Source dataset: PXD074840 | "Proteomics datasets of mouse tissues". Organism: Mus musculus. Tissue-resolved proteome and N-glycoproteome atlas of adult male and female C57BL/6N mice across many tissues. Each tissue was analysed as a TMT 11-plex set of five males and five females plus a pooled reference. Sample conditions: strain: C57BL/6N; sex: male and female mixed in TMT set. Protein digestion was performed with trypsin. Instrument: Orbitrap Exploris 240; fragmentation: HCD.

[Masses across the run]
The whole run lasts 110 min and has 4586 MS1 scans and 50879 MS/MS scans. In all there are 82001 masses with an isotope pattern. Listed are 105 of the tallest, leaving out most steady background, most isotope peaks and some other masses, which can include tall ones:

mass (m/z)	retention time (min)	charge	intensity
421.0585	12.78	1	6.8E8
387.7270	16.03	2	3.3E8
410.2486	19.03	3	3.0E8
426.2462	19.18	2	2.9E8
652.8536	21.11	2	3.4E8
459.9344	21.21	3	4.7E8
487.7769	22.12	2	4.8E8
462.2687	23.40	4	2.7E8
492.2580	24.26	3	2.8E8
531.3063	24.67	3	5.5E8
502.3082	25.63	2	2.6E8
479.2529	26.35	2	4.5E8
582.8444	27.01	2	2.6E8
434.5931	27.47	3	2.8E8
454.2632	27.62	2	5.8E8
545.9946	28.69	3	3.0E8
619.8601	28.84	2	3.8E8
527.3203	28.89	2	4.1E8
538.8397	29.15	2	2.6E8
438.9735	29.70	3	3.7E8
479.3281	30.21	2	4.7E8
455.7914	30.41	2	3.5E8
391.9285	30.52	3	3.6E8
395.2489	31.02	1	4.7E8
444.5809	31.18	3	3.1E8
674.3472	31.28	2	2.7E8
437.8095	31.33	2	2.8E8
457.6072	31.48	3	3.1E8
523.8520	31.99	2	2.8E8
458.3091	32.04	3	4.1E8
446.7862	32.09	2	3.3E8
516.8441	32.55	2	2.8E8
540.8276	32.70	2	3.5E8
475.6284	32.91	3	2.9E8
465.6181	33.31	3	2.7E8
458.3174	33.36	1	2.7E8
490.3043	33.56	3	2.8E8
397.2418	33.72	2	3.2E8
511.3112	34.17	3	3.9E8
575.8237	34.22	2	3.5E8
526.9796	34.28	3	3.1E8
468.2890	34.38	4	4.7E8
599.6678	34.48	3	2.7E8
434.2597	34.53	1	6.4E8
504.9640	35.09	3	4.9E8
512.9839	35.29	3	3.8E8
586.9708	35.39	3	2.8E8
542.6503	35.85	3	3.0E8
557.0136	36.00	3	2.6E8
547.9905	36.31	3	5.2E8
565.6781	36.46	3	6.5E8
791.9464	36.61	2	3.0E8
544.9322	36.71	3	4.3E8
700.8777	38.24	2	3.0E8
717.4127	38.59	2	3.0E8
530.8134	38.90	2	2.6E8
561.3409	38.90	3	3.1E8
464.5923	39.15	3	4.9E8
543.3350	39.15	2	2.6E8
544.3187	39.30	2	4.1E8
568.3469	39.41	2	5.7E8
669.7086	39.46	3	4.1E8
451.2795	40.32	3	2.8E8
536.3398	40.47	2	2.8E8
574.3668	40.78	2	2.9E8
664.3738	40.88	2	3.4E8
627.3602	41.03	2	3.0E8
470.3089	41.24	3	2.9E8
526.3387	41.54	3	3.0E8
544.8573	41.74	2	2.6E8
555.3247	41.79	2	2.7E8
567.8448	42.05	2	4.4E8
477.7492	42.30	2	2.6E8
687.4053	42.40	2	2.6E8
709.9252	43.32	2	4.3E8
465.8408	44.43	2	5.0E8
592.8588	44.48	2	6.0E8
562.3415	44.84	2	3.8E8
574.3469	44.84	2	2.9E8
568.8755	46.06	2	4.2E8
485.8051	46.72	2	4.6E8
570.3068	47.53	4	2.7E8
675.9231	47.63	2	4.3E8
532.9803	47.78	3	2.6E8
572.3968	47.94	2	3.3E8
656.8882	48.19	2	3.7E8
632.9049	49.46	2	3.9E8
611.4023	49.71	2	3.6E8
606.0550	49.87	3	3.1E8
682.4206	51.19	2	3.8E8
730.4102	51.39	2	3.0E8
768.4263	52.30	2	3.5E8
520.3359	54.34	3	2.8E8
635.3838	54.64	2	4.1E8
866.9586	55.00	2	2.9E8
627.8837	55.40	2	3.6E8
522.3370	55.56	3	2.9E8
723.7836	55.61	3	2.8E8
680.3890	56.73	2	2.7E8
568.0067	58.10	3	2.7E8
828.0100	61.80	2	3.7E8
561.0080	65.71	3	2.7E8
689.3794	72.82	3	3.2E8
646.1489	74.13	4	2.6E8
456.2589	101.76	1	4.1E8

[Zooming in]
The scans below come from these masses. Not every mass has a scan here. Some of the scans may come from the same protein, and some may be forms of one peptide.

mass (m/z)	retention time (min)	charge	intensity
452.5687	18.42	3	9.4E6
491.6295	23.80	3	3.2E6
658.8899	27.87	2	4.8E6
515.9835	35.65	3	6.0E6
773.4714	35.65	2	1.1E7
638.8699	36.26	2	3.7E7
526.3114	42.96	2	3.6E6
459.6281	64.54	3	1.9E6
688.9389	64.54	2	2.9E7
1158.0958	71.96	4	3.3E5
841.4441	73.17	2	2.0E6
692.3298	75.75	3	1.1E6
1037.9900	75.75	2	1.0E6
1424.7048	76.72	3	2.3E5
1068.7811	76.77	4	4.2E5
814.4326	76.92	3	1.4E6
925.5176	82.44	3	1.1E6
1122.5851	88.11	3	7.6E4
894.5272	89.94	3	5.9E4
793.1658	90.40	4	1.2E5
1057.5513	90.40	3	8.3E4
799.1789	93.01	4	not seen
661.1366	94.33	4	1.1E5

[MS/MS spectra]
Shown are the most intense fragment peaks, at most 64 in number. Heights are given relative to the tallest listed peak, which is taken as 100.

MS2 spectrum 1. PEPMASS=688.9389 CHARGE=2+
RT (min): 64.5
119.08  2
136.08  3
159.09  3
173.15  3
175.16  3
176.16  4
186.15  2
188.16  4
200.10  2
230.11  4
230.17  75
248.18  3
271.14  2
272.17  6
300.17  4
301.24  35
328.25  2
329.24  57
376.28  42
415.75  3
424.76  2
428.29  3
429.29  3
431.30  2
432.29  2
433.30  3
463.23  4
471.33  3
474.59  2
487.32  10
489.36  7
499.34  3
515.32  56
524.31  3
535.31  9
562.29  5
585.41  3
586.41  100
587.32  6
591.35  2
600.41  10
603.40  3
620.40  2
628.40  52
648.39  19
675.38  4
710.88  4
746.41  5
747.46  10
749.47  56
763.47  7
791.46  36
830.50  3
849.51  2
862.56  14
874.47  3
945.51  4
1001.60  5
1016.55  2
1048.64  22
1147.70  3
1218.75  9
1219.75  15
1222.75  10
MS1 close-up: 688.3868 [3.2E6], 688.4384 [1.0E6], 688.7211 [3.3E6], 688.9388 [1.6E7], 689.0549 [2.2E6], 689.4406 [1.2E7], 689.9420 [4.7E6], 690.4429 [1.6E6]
Matched peaks:
y1 +K(+229.16)	376.28
y2 +I	489.36
y3 +P	586.41
y4 +Y	749.47
y5 +I	862.56
y6 +W	1048.64
b1 +(+229.16)-V	329.24
b2 +W	515.32
b3 +I	628.40
b4 +Y	791.46
b6 +PI	1001.60
a1	301.24
a2	487.32
a3	600.41
a4	763.47
internal WI-CO	272.17
internal WI	300.17
immonium Y	136.08
immonium W	159.09
tag ion	230.17
Top candidate: (+229.16)-VWIYPIK(+229.16) 99%
Protein: Mitochondrial amidoxime reducing component 2 (Mtarc2, Q922Q1)
Likely also present: (+229.16)-GTFLVTQAAAQALVSSGGR, charge 3, m/z 688.39; its peaks: y5 463.23, b3 535.31, y6 562.29, b4 648.39, y7 675.38, y8 746.41, b5 747.46, y9 874.47, y10 945.51, y11 1016.55

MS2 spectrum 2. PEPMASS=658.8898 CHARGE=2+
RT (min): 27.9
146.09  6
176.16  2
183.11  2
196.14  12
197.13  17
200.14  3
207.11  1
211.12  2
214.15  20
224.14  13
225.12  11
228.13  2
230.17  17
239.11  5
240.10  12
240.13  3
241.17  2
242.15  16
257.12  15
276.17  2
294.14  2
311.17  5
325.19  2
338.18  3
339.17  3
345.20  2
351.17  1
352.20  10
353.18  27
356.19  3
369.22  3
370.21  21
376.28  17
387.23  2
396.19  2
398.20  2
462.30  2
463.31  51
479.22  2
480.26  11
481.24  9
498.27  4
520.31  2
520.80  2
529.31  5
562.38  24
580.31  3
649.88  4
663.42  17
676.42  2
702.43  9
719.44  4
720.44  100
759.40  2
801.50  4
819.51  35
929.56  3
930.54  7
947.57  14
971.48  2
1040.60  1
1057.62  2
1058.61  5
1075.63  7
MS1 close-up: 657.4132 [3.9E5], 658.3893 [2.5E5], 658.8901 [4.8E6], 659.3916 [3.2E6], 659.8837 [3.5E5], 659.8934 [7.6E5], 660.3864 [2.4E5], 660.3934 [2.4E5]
Matched peaks:
y1 +K(+229.16)	376.28
y2 +S	463.31
y3 +V	562.38
y4 +T	663.42
y5 +G	720.44
y6 +V	819.51
y7 +Q	947.57
y8 +Q	1075.63
b2 +QL	242.15
b3 +Q	370.21
b4 +Q	498.27
y5-H2O	702.43
y6-H2O	801.50
y7-H2O	929.56
y7-NH3	930.54
y8-H2O	1057.62
y8-NH3	1058.61
y8-H2O++	529.31
b2-H2O	224.14
b2-NH3	225.12
b3-H2O	352.20
b3-NH3	353.18
b4-H2O	480.26
b4-NH3	481.24
b5-NH3	580.31
a2	214.15
parent-H2O++	649.88
internal QV-CO	200.14
internal QV	228.13
internal QQ	257.12
internal QQV	356.19
tag ion	230.17
Top candidate: QLQQVGTVSK(+229.16) 99%
Protein: Mitochondrial amidoxime reducing component 2 (Mtarc2, Q922Q1)

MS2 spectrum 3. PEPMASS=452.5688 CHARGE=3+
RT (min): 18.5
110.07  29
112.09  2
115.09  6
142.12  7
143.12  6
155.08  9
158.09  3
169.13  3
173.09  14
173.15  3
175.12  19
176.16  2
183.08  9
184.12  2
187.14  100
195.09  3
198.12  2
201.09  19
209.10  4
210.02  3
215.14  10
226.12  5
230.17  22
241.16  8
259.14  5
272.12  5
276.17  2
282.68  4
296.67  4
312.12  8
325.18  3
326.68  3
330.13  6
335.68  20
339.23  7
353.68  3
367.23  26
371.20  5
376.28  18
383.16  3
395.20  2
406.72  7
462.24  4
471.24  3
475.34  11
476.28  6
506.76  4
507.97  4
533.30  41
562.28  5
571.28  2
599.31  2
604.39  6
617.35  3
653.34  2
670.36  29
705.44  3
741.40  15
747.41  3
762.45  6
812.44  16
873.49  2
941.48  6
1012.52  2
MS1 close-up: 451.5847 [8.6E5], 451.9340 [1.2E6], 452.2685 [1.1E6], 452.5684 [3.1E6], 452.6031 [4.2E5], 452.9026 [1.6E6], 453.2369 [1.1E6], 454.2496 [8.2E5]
Matched peaks: no ion series assigned
Top candidate: unidentified

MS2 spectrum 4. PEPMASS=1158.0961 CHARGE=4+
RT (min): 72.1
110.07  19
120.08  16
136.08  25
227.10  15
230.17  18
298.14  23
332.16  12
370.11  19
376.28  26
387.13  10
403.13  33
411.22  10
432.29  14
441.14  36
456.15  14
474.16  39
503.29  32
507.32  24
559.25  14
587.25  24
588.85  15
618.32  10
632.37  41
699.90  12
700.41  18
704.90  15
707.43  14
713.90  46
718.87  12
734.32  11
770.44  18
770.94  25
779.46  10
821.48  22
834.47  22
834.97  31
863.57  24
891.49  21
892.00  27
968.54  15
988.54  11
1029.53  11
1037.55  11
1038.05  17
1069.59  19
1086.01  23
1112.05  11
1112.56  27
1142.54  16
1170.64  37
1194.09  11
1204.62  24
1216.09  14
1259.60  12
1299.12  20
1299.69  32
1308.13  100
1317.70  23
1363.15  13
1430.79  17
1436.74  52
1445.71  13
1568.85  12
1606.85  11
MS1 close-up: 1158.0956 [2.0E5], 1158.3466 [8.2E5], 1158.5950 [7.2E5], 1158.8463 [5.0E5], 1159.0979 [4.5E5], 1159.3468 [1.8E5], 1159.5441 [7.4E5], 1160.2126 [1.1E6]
Matched peaks:
y4	503.29
y5 +D	618.32
y9	988.54
y11 +SE	1204.62
y12 +I	1317.70
y13 +L	1430.79
y20++	1112.05
b3 +(+229.16)-K(+229.16)LY	863.57
b3++	432.29
b6++ +PSE	588.85
b7++ +S	632.37
b8++ +Y	713.90
b9++ +L	770.44
b10++ +Q	834.47
b11++ +N	891.49
b13++ +YE	1037.55
y12-H2O	1299.69
b8-H2O++	704.90
internal AYP	332.16
immonium H	110.07
immonium Y	136.08
tag ion	230.17
b9++ isotope	770.94
b10++ isotope	834.97
b11++ isotope	892.00
b13++ isotope	1038.05
y20++ isotope	1112.56
Top candidate: (+229.16)-K(+229.16)LYPSESYLQNYEVAYPDC(+57.02)SPVHLISEASLVDLNTR 90%
Protein: Mitochondrial amidoxime reducing component 2 (Mtarc2, Q922Q1)

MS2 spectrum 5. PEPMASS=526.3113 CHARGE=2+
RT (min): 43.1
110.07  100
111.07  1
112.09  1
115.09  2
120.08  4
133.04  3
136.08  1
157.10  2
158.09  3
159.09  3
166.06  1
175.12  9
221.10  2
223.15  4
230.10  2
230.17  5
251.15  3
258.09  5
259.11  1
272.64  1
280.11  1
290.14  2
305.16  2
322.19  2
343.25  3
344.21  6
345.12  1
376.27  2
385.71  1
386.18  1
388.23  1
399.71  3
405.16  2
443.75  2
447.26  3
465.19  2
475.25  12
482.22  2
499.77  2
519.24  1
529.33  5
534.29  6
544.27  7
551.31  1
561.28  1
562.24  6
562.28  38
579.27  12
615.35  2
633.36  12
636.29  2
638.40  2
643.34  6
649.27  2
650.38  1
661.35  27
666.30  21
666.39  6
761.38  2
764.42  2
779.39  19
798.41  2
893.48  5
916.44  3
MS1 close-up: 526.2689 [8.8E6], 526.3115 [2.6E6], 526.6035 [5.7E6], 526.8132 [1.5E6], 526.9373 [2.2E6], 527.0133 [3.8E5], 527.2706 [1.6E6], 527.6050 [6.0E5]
Matched peaks: no ion series assigned
Top candidate: none found
Seems to contain ions of: (+229.16)-NMSVHLSPC(+57.02)FR, charge 3, m/z 526.27; its peaks: y1 175.12, y2 322.19, b2 475.25, y3 482.22, b3 562.28, y4 579.27, b4 661.35, y5 666.30, y6 779.39, b5 798.41, y7 916.44

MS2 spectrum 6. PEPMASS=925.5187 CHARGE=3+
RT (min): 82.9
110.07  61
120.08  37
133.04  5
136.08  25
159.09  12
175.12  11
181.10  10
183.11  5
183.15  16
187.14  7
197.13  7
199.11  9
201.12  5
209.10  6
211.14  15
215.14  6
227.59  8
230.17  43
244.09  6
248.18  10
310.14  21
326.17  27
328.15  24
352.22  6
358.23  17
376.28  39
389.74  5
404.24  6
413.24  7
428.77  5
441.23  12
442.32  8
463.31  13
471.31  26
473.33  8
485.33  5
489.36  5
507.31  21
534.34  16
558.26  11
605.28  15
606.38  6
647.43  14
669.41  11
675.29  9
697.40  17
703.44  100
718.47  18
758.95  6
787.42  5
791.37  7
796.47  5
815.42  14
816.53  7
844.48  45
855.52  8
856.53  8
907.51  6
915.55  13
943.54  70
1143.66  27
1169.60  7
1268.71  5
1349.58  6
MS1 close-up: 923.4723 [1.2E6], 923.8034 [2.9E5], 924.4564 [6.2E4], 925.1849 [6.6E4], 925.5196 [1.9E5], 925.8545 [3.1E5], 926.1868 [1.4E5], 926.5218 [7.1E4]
Matched peaks:
y1 +K(+229.16)	376.28
y2 +M	507.31
y3 +V	606.38
y4 +P	703.44
y4++	352.22
y5 +I	816.53
y8 +PTE	1143.66
b1 +(+229.16)-Q	358.23
b2 +L	471.31
b4 +PE	697.40
b5 +F	844.48
b6 +V	943.54
b9 +PLD	1268.71
y14-H2O++	907.51
a4	669.41
a6	915.55
internal PT-H2O	181.10
internal SI-H2O	183.11
internal LP-CO	183.15
internal VP	197.13
internal PT	199.11
internal SI	201.12
internal LP	211.14
internal PTE-H2O	310.14
internal PLD	326.17
internal PTE	328.15
internal IPTE	441.23
immonium F	120.08
immonium Y	136.08
tag ion	230.17
Top candidate: (+229.16)-QLPEFVPLDYSIPTEIPVMK(+229.16) 99%
Protein: Large ribosomal subunit protein mL65 (Mrps30, Q9D0G0)

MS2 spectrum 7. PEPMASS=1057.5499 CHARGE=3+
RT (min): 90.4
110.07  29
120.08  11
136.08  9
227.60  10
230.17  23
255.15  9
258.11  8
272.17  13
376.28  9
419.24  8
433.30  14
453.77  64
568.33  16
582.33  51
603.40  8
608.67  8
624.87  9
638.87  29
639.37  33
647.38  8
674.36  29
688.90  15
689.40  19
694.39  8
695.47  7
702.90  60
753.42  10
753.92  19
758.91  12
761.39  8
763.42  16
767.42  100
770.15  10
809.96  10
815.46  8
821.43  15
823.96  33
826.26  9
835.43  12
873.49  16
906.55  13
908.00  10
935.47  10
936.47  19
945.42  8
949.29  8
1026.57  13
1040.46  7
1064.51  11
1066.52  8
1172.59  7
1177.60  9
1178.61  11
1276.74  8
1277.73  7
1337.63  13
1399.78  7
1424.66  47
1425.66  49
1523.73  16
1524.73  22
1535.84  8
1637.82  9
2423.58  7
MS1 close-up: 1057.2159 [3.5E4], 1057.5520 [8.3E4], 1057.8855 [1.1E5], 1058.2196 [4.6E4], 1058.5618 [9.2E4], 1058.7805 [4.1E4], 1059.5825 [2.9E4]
Matched peaks:
y2 +PR	272.17
y3 +F	419.24
y6 +PSA	674.36
y7 +F	821.43
y8 +N	935.47
y9 +E	1064.51
y10 +I	1177.60
y11 +C(+57.02)	1337.63
y12 +S	1424.66
y13 +V	1523.73
b4	906.55
b4++	453.77
b6++ +QE	582.33
b7++ +L	638.87
b8++ +Q	702.90
b9++ +E	767.42
b10++ +I	823.96
b11++ +V	873.49
y2-NH3	255.15
b9-NH3++	758.91
b12-H2O++	908.00
internal QE	258.11
immonium F	120.08
tag ion	230.17
b7++ isotope	639.37
y8 isotope	936.47
y10 isotope	1178.61
y12 isotope	1425.66
y13 isotope	1524.73
Top candidate: (+229.16)-FK(+229.16)GDQELQEIVSC(+57.02)IENFPSAFPR isolated at M+1 99%
Protein: Cytochrome P450 4A10 (Cyp4a10, O88833)

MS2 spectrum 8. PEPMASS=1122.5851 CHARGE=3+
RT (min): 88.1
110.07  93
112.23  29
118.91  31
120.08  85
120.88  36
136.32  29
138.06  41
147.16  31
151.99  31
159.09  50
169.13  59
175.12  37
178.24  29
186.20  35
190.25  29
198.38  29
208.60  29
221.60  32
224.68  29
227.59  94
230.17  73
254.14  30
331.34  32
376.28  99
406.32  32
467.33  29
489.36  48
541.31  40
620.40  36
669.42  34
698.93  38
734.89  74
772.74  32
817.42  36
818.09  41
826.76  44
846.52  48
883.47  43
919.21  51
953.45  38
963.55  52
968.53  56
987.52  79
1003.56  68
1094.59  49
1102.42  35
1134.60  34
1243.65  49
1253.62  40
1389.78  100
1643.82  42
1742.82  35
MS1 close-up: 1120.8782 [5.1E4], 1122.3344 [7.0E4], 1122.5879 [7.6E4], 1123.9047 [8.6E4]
Matched peaks: no ion series assigned
Top candidate: unidentified

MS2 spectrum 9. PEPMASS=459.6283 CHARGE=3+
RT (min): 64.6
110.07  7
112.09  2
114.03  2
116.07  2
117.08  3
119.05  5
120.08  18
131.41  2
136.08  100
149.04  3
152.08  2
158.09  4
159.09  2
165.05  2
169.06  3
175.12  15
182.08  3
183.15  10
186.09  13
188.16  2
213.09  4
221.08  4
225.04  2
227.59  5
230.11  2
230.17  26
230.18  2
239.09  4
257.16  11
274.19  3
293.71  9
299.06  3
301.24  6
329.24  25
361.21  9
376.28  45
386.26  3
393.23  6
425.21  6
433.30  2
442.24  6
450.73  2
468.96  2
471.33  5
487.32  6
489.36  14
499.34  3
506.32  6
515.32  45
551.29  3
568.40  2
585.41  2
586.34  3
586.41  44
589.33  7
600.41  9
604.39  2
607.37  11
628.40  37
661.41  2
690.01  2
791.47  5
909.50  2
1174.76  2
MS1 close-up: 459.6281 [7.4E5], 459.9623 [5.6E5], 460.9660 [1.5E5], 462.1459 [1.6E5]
Same neutral mass as scan 1, in a different charge state and at about the same time. The peaks in common include that scan's b1, b2, b3, b4, y1, y2 and y3.
Matched peaks:
y1 +K(+229.16)	376.28
y2 +I	489.36
y3 +P	586.41
y3++	293.71
b1 +(+229.16)-V	329.24
b2 +W	515.32
b3 +I	628.40
b4 +Y	791.47
y3-H2O	568.40
a1	301.24
a2	487.32
a3	600.41
immonium Y	136.08
immonium W	159.09
tag ion	230.17
Top candidate: (+229.16)-VWIYPIK(+229.16) 98%
Protein: Mitochondrial amidoxime reducing component 2 (Mtarc2, Q922Q1)

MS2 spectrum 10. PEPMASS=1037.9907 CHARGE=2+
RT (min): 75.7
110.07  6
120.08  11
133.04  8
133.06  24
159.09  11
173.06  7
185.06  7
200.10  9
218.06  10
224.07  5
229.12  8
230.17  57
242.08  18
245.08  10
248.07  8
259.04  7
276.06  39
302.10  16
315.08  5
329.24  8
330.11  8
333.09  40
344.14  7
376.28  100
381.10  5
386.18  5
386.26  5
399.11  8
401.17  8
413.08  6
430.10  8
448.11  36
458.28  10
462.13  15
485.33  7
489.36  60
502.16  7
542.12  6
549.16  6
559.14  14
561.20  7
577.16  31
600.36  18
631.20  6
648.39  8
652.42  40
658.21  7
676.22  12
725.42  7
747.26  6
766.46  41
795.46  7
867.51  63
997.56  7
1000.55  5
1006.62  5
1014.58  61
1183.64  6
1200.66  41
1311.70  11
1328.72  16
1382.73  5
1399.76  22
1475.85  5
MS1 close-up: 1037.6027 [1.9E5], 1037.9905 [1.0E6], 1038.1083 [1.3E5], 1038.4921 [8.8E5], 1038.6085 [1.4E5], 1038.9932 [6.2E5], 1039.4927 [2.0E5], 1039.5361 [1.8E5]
Matched peaks:
y1 +K(+229.16)	376.28
y2 +L	489.36
y3 +Y	652.42
y4 +N	766.46
y5 +T	867.51
y6 +F	1014.58
y7 +W	1200.66
y8 +Q	1328.72
y9 +A	1399.76
b2 +DC(+57.02)	276.06
b3 +G	333.09
b4 +D	448.11
b5 +E	577.16
b6 +V	676.22
b7 +A	747.26
y6-NH3	997.56
y7-NH3	1183.64
y8-NH3	1311.70
y9-NH3	1382.73
b3-H2O	315.08
b4-H2O	430.10
b5-H2O	559.14
b6-H2O	658.21
a2	248.07
a5	549.16
internal GD	173.06
internal AQ	200.10
internal C(+57.02)G	218.06
internal EV	229.12
internal DE	245.08
internal GDE	302.10
internal DEV	344.14
internal AQW	386.18
internal GDEV	401.17
internal C(+57.02)GDE	462.13
immonium F	120.08
immonium C(cam)	133.04
immonium W	159.09
tag ion	230.17
Top candidate: DC(+57.02)GDEVAQWFTNYLK(+229.16) 99%
Protein: Mitochondrial amidoxime reducing component 2 (Mtarc2, Q922Q1)

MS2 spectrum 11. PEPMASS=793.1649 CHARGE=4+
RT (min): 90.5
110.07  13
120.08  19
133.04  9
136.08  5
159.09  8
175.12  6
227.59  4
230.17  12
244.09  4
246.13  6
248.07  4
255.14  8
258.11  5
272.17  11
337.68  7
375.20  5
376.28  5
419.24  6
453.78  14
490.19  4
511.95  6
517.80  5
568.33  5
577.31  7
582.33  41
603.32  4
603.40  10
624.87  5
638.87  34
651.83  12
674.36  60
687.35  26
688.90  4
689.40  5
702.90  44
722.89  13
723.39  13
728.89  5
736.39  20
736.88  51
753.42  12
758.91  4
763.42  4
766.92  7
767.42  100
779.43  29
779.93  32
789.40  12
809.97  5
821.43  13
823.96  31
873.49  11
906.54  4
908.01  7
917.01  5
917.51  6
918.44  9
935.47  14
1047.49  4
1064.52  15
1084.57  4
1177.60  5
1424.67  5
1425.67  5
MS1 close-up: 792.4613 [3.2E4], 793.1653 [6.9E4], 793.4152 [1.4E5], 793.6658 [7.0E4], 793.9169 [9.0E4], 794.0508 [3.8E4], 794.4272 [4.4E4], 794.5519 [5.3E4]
Matched peaks:
y1 +R	175.12
y2 +P	272.17
y3 +F	419.24
y5 +SA	577.31
y6 +P	674.36
y6++	337.68
y7 +F	821.43
y8 +N	935.47
y9 +E	1064.52
y10 +I	1177.60
y12 +SC(+57.02)	1424.67
b4	906.54
b4++	453.78
b5++ +Q	517.80
b6++ +E	582.33
b7++ +L	638.87
b8++ +Q	702.90
b9++ +E	767.42
b10++ +I	823.96
b11++ +V	873.49
b12++ +S	917.01
y2-NH3	255.14
y8-NH3	918.44
y9-NH3	1047.49
b9-NH3++	758.91
b12-H2O++	908.01
internal DQ	244.09
internal SC(+57.02)	248.07
internal QE	258.11
internal SC(+57.02)IE	490.19
immonium F	120.08
immonium C(cam)	133.04
tag ion	230.17
b12++ isotope	917.51
y12 isotope	1425.67
Top candidate: (+229.16)-FK(+229.16)GDQELQEIVSC(+57.02)IENFPSAFPR 99%
Protein: Cytochrome P450 4A10 (Cyp4a10, O88833)

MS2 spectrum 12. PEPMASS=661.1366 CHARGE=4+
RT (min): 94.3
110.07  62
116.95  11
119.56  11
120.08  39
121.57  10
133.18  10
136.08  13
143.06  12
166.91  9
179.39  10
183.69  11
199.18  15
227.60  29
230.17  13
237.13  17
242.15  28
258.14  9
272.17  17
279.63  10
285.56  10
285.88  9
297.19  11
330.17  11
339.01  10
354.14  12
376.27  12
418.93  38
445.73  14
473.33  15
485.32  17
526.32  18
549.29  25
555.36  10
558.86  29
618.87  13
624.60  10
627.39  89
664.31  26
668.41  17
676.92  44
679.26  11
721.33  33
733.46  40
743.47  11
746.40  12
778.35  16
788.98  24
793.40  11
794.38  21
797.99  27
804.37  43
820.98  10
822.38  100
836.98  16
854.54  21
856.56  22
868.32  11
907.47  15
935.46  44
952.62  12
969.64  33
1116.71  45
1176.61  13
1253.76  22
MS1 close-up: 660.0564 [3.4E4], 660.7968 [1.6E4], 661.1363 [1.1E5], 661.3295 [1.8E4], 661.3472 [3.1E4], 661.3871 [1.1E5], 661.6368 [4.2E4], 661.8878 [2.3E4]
Matched peaks:
y2 +PR	272.17
y4 +NK(+229.16)	743.47
y5 +L	856.56
y6 +L	969.64
y6++	485.32
y7 +F	1116.71
y7++	558.86
y8 +H	1253.76
y8++	627.39
y9++ +V	676.92
y10++ +I	733.46
b3 +(+229.16)-GFD	549.29
b4 +D	664.31
b5 +G	721.33
b6 +T	822.38
b7 +L	935.46
b9 +LQ	1176.61
y6-NH3	952.62
y8-NH3++	618.87
y9-NH3++	668.41
y11-NH3++	788.98
b6-H2O	804.37
a6	794.38
a7	907.47
internal VH	237.13
internal LQ	242.15
immonium H	110.07
immonium F	120.08
tag ion	230.17
Top candidate: (+229.16)-GFDDGTLLQIVHFLLNK(+229.16)PR 99%
Protein: Large ribosomal subunit protein mL65 (Mrps30, Q9D0G0)

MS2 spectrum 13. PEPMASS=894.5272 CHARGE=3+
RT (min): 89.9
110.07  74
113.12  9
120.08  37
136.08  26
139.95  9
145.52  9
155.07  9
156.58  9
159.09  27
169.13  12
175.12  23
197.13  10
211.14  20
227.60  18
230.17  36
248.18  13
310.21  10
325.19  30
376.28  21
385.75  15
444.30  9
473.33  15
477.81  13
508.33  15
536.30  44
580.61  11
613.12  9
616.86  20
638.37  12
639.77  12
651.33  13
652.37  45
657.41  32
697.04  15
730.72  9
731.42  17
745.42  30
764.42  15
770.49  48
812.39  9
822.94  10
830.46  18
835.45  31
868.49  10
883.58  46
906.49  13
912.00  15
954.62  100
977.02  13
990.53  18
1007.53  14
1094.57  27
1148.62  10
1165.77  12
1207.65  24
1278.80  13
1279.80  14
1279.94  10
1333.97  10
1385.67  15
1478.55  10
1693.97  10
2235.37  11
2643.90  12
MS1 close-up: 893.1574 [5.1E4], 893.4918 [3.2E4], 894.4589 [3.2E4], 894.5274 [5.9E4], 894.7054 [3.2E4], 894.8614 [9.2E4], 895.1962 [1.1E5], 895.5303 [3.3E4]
Matched peaks:
y1 +K(+229.16)	376.28
y2 +C(+57.02)	536.30
y3 +D	651.33
y4 +L	764.42
y5 +A	835.45
y6 +A	906.49
y7 +T	1007.53
y8 +S	1094.57
y9 +L	1207.65
b2 +(+229.16)-TL	444.30
b4 +VN	657.41
b5 +L	770.49
b6 +L	883.58
b7 +A	954.62
b10 +PLN	1278.80
internal PVL	310.21
internal PLN	325.19
tag ion	230.17
b10 isotope	1279.80
Top candidate: (+229.16)-TLVNLLAPLNPVLSTAALDC(+57.02)K(+229.16) 99%
Protein: Large ribosomal subunit protein mL65 (Mrps30, Q9D0G0)

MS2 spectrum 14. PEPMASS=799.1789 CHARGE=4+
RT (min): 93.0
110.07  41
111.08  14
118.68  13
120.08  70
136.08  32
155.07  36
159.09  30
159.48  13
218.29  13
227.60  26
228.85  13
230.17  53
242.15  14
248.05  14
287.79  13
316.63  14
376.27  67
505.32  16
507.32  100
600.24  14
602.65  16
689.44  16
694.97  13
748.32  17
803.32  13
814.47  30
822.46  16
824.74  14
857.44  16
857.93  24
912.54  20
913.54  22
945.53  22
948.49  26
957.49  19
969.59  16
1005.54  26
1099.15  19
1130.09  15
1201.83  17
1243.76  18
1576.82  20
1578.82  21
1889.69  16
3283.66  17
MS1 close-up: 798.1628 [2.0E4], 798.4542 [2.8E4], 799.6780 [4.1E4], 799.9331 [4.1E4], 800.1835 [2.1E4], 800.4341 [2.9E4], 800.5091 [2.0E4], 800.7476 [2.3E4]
Matched peaks:
y1 +K(+229.16)	376.27
y2 +M	507.32
y5 +DTV	822.46
b12	1576.82
b13++ +H	857.44
b15++ +IS	957.49
b18++ +LMT	1130.09
b15-H2O++	948.49
immonium H	110.07
immonium F	120.08
tag ion	230.17
b13++ isotope	857.93
Top candidate: (+229.16)-LADQDSSIEIFQHISLMTLDTVMK(+229.16) 90%
Protein: Cytochrome P450 4A10 (Cyp4a10, O88833)

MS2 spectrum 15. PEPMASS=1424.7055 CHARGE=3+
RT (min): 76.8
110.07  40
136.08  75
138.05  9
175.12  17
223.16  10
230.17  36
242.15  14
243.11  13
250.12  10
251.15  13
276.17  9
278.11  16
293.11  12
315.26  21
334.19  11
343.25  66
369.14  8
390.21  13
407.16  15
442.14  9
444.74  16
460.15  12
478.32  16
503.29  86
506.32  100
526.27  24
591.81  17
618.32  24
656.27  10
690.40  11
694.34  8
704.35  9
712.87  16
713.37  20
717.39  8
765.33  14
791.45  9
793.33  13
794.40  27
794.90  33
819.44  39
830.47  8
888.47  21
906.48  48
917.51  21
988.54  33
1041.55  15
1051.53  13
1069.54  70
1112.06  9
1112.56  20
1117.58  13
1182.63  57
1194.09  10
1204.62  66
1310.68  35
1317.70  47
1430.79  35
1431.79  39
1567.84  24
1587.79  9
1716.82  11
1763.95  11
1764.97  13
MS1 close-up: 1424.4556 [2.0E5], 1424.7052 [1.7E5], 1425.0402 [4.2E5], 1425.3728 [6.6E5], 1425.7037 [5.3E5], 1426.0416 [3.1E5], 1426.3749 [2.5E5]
Against scan 4, the neutral mass is about 357.26 Da lighter. Shared peaks include that scan's y4, y5, y9, y11, y12, y13 and y20++. Shifted by that mass: scan 4's b3 to 506.32 (b2 here).
Matched peaks:
y1 +R	175.12
y2 +T	276.17
y3 +N	390.21
y4 +L	503.29
y5 +D	618.32
y6 +V	717.39
y7 +L	830.47
y8 +S	917.51
y9 +A	988.54
y10 +E	1117.58
y11 +S	1204.62
y12 +I	1317.70
y13 +L	1430.79
y14 +H	1567.84
y16 +PV	1763.95
y20++	1112.06
b1 +(+229.16)-L	343.25
b2 +Y	506.32
b4 +PS	690.40
b5 +E	819.44
b6 +S	906.48
b7 +Y	1069.54
b8 +L	1182.63
b9 +Q	1310.68
b11 +NY	1587.79
b12 +E	1716.82
b6-H2O	888.47
b7-H2O	1051.53
a1	315.26
a2	478.32
a5	791.45
a7	1041.55
internal HL-CO	223.16
internal LQ	242.15
internal QN	243.11
internal NY-CO	250.12
internal HL	251.15
internal NY	278.11
internal YE	293.11
internal PVH	334.19
internal NYE	407.16
internal PDC(+57.02)S	460.15
internal PDC(+57.02)SPV	656.27
immonium H	110.07
immonium Y	136.08
tag ion	230.17
y20++ isotope	1112.56
y13 isotope	1431.79
y16 isotope	1764.97
Top candidate: (+229.16)-LYPSESYLQNYEVAYPDC(+57.02)SPVHLISEASLVDLNTR 99%
Protein: Mitochondrial amidoxime reducing component 2 (Mtarc2, Q922Q1)

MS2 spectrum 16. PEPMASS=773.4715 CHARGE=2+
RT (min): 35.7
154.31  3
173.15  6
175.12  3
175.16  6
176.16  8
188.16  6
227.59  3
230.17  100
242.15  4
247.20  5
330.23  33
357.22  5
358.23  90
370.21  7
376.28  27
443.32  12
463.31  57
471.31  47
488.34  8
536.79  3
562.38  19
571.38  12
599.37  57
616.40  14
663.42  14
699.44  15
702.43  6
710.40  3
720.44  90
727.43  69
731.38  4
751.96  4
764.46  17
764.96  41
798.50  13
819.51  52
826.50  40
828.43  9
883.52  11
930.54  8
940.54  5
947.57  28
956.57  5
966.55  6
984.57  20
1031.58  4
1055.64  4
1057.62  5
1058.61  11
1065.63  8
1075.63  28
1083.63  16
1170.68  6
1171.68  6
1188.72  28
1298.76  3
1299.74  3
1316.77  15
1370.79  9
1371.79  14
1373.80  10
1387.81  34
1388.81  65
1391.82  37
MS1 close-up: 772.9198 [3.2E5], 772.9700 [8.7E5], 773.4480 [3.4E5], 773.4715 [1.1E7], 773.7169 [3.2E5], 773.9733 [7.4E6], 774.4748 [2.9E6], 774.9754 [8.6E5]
Relative to scan 2, the neutral mass is about 229.16 Da heavier. Recurring here: scan 2's y1, y2, y3, y4, y5, y6, y7 and y8. Moved by the same mass: scan 2's b2 to 471.31, b3 to 599.37, b4 to 727.43.
Matched peaks:
y1 +K(+229.16)	376.28
y2 +S	463.31
y3 +V	562.38
y4 +T	663.42
y5 +G	720.44
y6 +V	819.51
y7 +Q	947.57
y8 +Q	1075.63
y9 +L	1188.72
b1 +(+229.16)-Q	358.23
b2 +L	471.31
b3 +Q	599.37
b4 +Q	727.43
b5 +V	826.50
b6 +G	883.52
b7 +T	984.57
b8 +V	1083.63
b9 +S	1170.68
y5-H2O	702.43
y7-NH3	930.54
y8-H2O	1057.62
y8-NH3	1058.61
y9-NH3	1171.68
b4-NH3	710.40
b7-H2O	966.55
b8-H2O	1065.63
a1	330.23
a2	443.32
a3	571.38
a4	699.44
a5	798.50
a7	956.57
a8	1055.64
parent-H2O++	764.46
parent-NH3++	764.96
internal LQ	242.15
internal LQQ	370.21
tag ion	230.17
Top candidate: (+229.16)-QLQQVGTVSK(+229.16) 99%
Protein: Mitochondrial amidoxime reducing component 2 (Mtarc2, Q922Q1)

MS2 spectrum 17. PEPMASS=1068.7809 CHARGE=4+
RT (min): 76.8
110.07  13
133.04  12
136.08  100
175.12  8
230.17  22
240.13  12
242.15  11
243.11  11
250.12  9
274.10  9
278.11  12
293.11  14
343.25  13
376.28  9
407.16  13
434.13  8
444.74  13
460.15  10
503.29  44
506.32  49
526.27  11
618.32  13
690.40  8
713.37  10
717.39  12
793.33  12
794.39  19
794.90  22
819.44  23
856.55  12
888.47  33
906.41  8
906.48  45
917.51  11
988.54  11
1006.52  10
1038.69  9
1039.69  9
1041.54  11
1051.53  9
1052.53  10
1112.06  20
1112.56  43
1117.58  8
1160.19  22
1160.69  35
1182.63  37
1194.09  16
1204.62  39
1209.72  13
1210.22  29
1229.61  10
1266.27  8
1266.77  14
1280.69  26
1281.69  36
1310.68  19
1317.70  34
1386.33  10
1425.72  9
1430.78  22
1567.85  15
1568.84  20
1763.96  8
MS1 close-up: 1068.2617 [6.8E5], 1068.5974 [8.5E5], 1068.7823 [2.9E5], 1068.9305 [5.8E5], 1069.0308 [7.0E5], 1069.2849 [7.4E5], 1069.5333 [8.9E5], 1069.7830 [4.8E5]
The same neutral mass as scan 15, in a different charge state and at about the same time. The peaks in common include that scan's y9, y10, y11, y12, y13, y14, y16 and y20++.
Matched peaks:
y1 +R	175.12
y4 +LNT	503.29
y5 +D	618.32
y6 +V	717.39
y8 +SL	917.51
y9 +A	988.54
y10 +E	1117.58
y11 +S	1204.62
y12 +I	1317.70
y13 +L	1430.78
y14 +H	1567.85
y16 +PV	1763.96
y20++	1112.06
b1 +(+229.16)-L	343.25
b2 +Y	506.32
b4 +PS	690.40
b5 +E	819.44
b6 +S	906.48
b8 +YL	1182.63
b9 +Q	1310.68
b6-H2O	888.47
b7-H2O	1051.53
internal LQ	242.15
internal QN	243.11
internal NY-CO	250.12
internal NY	278.11
internal YE	293.11
internal NYE	407.16
internal PDC(+57.02)S	460.15
immonium H	110.07
immonium C(cam)	133.04
immonium Y	136.08
tag ion	230.17
b7-H2O isotope	1052.53
y20++ isotope	1112.56
y14 isotope	1568.84
Top candidate: (+229.16)-LYPSESYLQNYEVAYPDC(+57.02)SPVHLISEASLVDLNTR 99%
Protein: Mitochondrial amidoxime reducing component 2 (Mtarc2, Q922Q1)

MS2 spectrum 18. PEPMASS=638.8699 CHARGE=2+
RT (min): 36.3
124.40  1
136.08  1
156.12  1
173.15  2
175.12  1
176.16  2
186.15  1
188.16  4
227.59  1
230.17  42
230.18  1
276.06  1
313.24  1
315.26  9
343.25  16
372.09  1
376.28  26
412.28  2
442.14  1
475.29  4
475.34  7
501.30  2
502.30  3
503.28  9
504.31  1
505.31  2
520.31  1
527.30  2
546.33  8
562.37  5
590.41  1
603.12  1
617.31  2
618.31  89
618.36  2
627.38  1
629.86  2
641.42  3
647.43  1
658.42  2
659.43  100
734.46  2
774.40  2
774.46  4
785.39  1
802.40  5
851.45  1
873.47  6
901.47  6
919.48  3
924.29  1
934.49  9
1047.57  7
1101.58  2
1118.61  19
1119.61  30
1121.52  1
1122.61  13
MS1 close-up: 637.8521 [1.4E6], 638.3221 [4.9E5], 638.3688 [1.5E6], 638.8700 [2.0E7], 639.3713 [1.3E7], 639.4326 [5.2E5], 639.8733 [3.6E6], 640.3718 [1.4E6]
Matched peaks:
y1 +K(+229.16)	376.28
y2 +V	475.34
y3 +S	562.37
y4 +P	659.43
y5 +D	774.46
y6 +C(+57.02)	934.49
b1 +(+229.16)-L	343.25
b2 +C(+57.02)	503.28
b3 +D	618.31
b5 +PS	802.40
b6 +V	901.47
y4-H2O	641.42
a1	315.26
a2	475.29
a5	774.40
a6	873.47
parent-H2O++	629.86
internal C(+57.02)D	276.06
tag ion	230.17
Top candidate: (+229.16)-LC(+57.02)DPSVK(+229.16) 99%
Protein: Mitochondrial amidoxime reducing component 2 (Mtarc2, Q922Q1) (or a close relative)

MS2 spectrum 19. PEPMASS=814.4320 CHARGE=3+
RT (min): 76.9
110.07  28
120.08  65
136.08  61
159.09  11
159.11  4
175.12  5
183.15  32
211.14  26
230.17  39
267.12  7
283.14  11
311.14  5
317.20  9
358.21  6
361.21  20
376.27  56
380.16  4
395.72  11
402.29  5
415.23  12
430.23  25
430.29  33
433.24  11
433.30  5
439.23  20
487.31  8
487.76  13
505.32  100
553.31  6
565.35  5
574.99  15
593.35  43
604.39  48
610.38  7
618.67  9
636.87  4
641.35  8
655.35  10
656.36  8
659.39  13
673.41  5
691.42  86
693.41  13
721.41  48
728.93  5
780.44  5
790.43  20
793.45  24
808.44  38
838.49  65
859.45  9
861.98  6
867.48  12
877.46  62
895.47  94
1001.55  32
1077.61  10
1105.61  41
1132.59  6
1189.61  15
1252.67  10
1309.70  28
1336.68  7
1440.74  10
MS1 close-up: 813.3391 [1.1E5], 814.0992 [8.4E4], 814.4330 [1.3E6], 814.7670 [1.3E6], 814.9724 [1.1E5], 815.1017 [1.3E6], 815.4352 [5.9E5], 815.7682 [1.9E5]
Matched peaks:
y1 +K(+229.16)	376.27
y2 +E	505.32
y3 +V	604.39
y4 +S	691.42
y5 +F	838.49
y6 +Y	1001.55
y7 +M	1132.59
y8 +G	1189.61
y9 +F	1336.68
b1 +(+229.16)-S	317.20
b2 +I	430.29
b3 +Y	593.35
b4 +Q	721.41
b5 +S	808.44
b6 +S	895.47
b8 +PL	1105.61
b9 +F	1252.67
b10 +G	1309.70
b11 +M	1440.74
y2-H2O	487.31
y4-H2O	673.41
b5-H2O	790.43
b6-H2O	877.46
a2	402.29
a3	565.35
a4	693.41
a5	780.44
a6	867.48
a8	1077.61
internal PL-CO	183.15
internal PL	211.14
internal YF-CO	283.14
internal YF	311.14
internal PLF	358.21
internal PLFG	415.23
immonium F	120.08
immonium Y	136.08
tag ion	230.17
Top candidate: (+229.16)-SIYQSSPLFGMYFSVEK(+229.16) 99%
Protein: Mitochondrial amidoxime reducing component 2 (Mtarc2, Q922Q1)

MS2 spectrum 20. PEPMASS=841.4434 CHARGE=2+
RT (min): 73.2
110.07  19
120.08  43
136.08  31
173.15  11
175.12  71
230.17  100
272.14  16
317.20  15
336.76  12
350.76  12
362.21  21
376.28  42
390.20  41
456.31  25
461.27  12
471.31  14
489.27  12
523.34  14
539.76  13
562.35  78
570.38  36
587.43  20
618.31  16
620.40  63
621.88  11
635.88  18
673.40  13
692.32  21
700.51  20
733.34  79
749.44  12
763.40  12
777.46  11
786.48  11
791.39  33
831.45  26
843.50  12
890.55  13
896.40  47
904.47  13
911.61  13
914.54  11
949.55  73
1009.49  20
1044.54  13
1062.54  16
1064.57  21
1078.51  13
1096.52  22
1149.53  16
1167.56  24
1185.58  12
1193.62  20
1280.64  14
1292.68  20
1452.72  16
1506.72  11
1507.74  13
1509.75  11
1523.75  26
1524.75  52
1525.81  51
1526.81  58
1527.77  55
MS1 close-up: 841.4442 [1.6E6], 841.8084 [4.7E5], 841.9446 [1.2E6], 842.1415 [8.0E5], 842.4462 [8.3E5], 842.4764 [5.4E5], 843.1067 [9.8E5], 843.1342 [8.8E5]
Matched peaks: no ion series assigned
Top candidate: unknown
Seems to contain ions of: (+229.16)-STC(+57.02)NVIASLIFAR, charge 2, m/z 840.97; its peaks: y1 175.12, b4 692.32, y7 777.46, b5 791.39, y8 890.55, b6 904.47, b8 1062.54

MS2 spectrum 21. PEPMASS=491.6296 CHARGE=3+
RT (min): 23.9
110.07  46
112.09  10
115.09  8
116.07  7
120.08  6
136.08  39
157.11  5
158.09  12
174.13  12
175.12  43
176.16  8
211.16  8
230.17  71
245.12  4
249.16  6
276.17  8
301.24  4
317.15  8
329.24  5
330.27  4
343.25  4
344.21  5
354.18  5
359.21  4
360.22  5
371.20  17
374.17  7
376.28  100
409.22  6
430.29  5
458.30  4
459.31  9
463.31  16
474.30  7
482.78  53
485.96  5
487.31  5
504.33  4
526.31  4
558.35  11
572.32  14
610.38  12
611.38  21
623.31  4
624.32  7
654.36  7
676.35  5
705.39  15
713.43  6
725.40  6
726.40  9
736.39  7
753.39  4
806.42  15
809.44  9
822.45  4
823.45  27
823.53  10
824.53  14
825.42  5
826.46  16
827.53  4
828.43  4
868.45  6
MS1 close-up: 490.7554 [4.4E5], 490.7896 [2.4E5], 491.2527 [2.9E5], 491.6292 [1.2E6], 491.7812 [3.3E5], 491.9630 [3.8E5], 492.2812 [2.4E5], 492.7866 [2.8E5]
Against scan 16, the neutral mass is about 73.06 Da lighter. Shared peaks include that scan's y1 and y2. Shifted by that mass: that scan's b3 to 526.31 (b4 here), b4 to 654.36 (b5 here).
Matched peaks:
y1 +K(+229.16)	376.28
y2 +S	463.31
y8+++	359.21
b4	526.31
b5 +Q	654.36
parent-NH3+++	485.96
immonium R-NH3	112.09
tag ion	230.17
Top candidate: RQLQQVGTVSK(+229.16) 55%; alternatively something unlisted 45%
Protein: Mitochondrial amidoxime reducing component 2 (Mtarc2, Q922Q1), if the peptide is right

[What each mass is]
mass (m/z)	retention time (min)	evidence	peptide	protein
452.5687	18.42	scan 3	no label	-
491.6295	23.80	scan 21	RQLQQVGTVSK(+229.16) (uncertain)	Mtarc2, if the peptide is right
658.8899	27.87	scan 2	QLQQVGTVSK(+229.16)	Mtarc2
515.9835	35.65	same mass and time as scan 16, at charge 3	(+229.16)-QLQQVGTVSK(+229.16)	Mtarc2
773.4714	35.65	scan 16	(+229.16)-QLQQVGTVSK(+229.16)	Mtarc2
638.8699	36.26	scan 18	(+229.16)-LC(+57.02)DPSVK(+229.16)	Mtarc2 (or a close relative)
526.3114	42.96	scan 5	no label	-
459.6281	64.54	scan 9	(+229.16)-VWIYPIK(+229.16)	Mtarc2
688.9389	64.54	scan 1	(+229.16)-VWIYPIK(+229.16)	Mtarc2
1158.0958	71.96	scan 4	(+229.16)-K(+229.16)LYPSESYLQNYEVAYPDC(+57.02)SPVHLISEASLVDLNTR	Mtarc2
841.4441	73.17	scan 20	no label	-
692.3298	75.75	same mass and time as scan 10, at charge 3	DC(+57.02)GDEVAQWFTNYLK(+229.16)	Mtarc2
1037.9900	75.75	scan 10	DC(+57.02)GDEVAQWFTNYLK(+229.16)	Mtarc2
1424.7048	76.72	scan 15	(+229.16)-LYPSESYLQNYEVAYPDC(+57.02)SPVHLISEASLVDLNTR	Mtarc2
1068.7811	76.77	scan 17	(+229.16)-LYPSESYLQNYEVAYPDC(+57.02)SPVHLISEASLVDLNTR	Mtarc2
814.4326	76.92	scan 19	(+229.16)-SIYQSSPLFGMYFSVEK(+229.16)	Mtarc2
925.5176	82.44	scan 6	(+229.16)-QLPEFVPLDYSIPTEIPVMK(+229.16)	Mrps30
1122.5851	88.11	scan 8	no label	-
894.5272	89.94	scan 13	(+229.16)-TLVNLLAPLNPVLSTAALDC(+57.02)K(+229.16)	Mrps30
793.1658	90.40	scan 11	(+229.16)-FK(+229.16)GDQELQEIVSC(+57.02)IENFPSAFPR	Cyp4a10
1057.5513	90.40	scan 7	(+229.16)-FK(+229.16)GDQELQEIVSC(+57.02)IENFPSAFPR isolated at M+1	Cyp4a10
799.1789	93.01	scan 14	(+229.16)-LADQDSSIEIFQHISLMTLDTVMK(+229.16)	Cyp4a10
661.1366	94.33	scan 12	(+229.16)-GFDDGTLLQIVHFLLNK(+229.16)PR	Mrps30

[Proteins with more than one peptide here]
- Scans 1, 2, 4, 9, 10, 15, 16, 17, 18 and 19: 7 peptides of Mitochondrial amidoxime reducing component 2 (Mtarc2, Q922Q1). These scans cover residues 50-66, 159-173, 193-228 and 300-323 of its 338 residues. 1 of the peptides could also come from a close relative. Scan 21 may belong here too.
- Scans 6, 12 and 13: 3 peptides of Large ribosomal subunit protein mL65 (Mrps30, Q9D0G0). These scans cover residues 177-197, 240-259 and 406-424 of its 442 residues.
- Scans 7, 11 and 14: 2 peptides of Cytochrome P450 4A10 (Cyp4a10, O88833). These scans cover residues 65-87 and 175-198 of its 509 residues.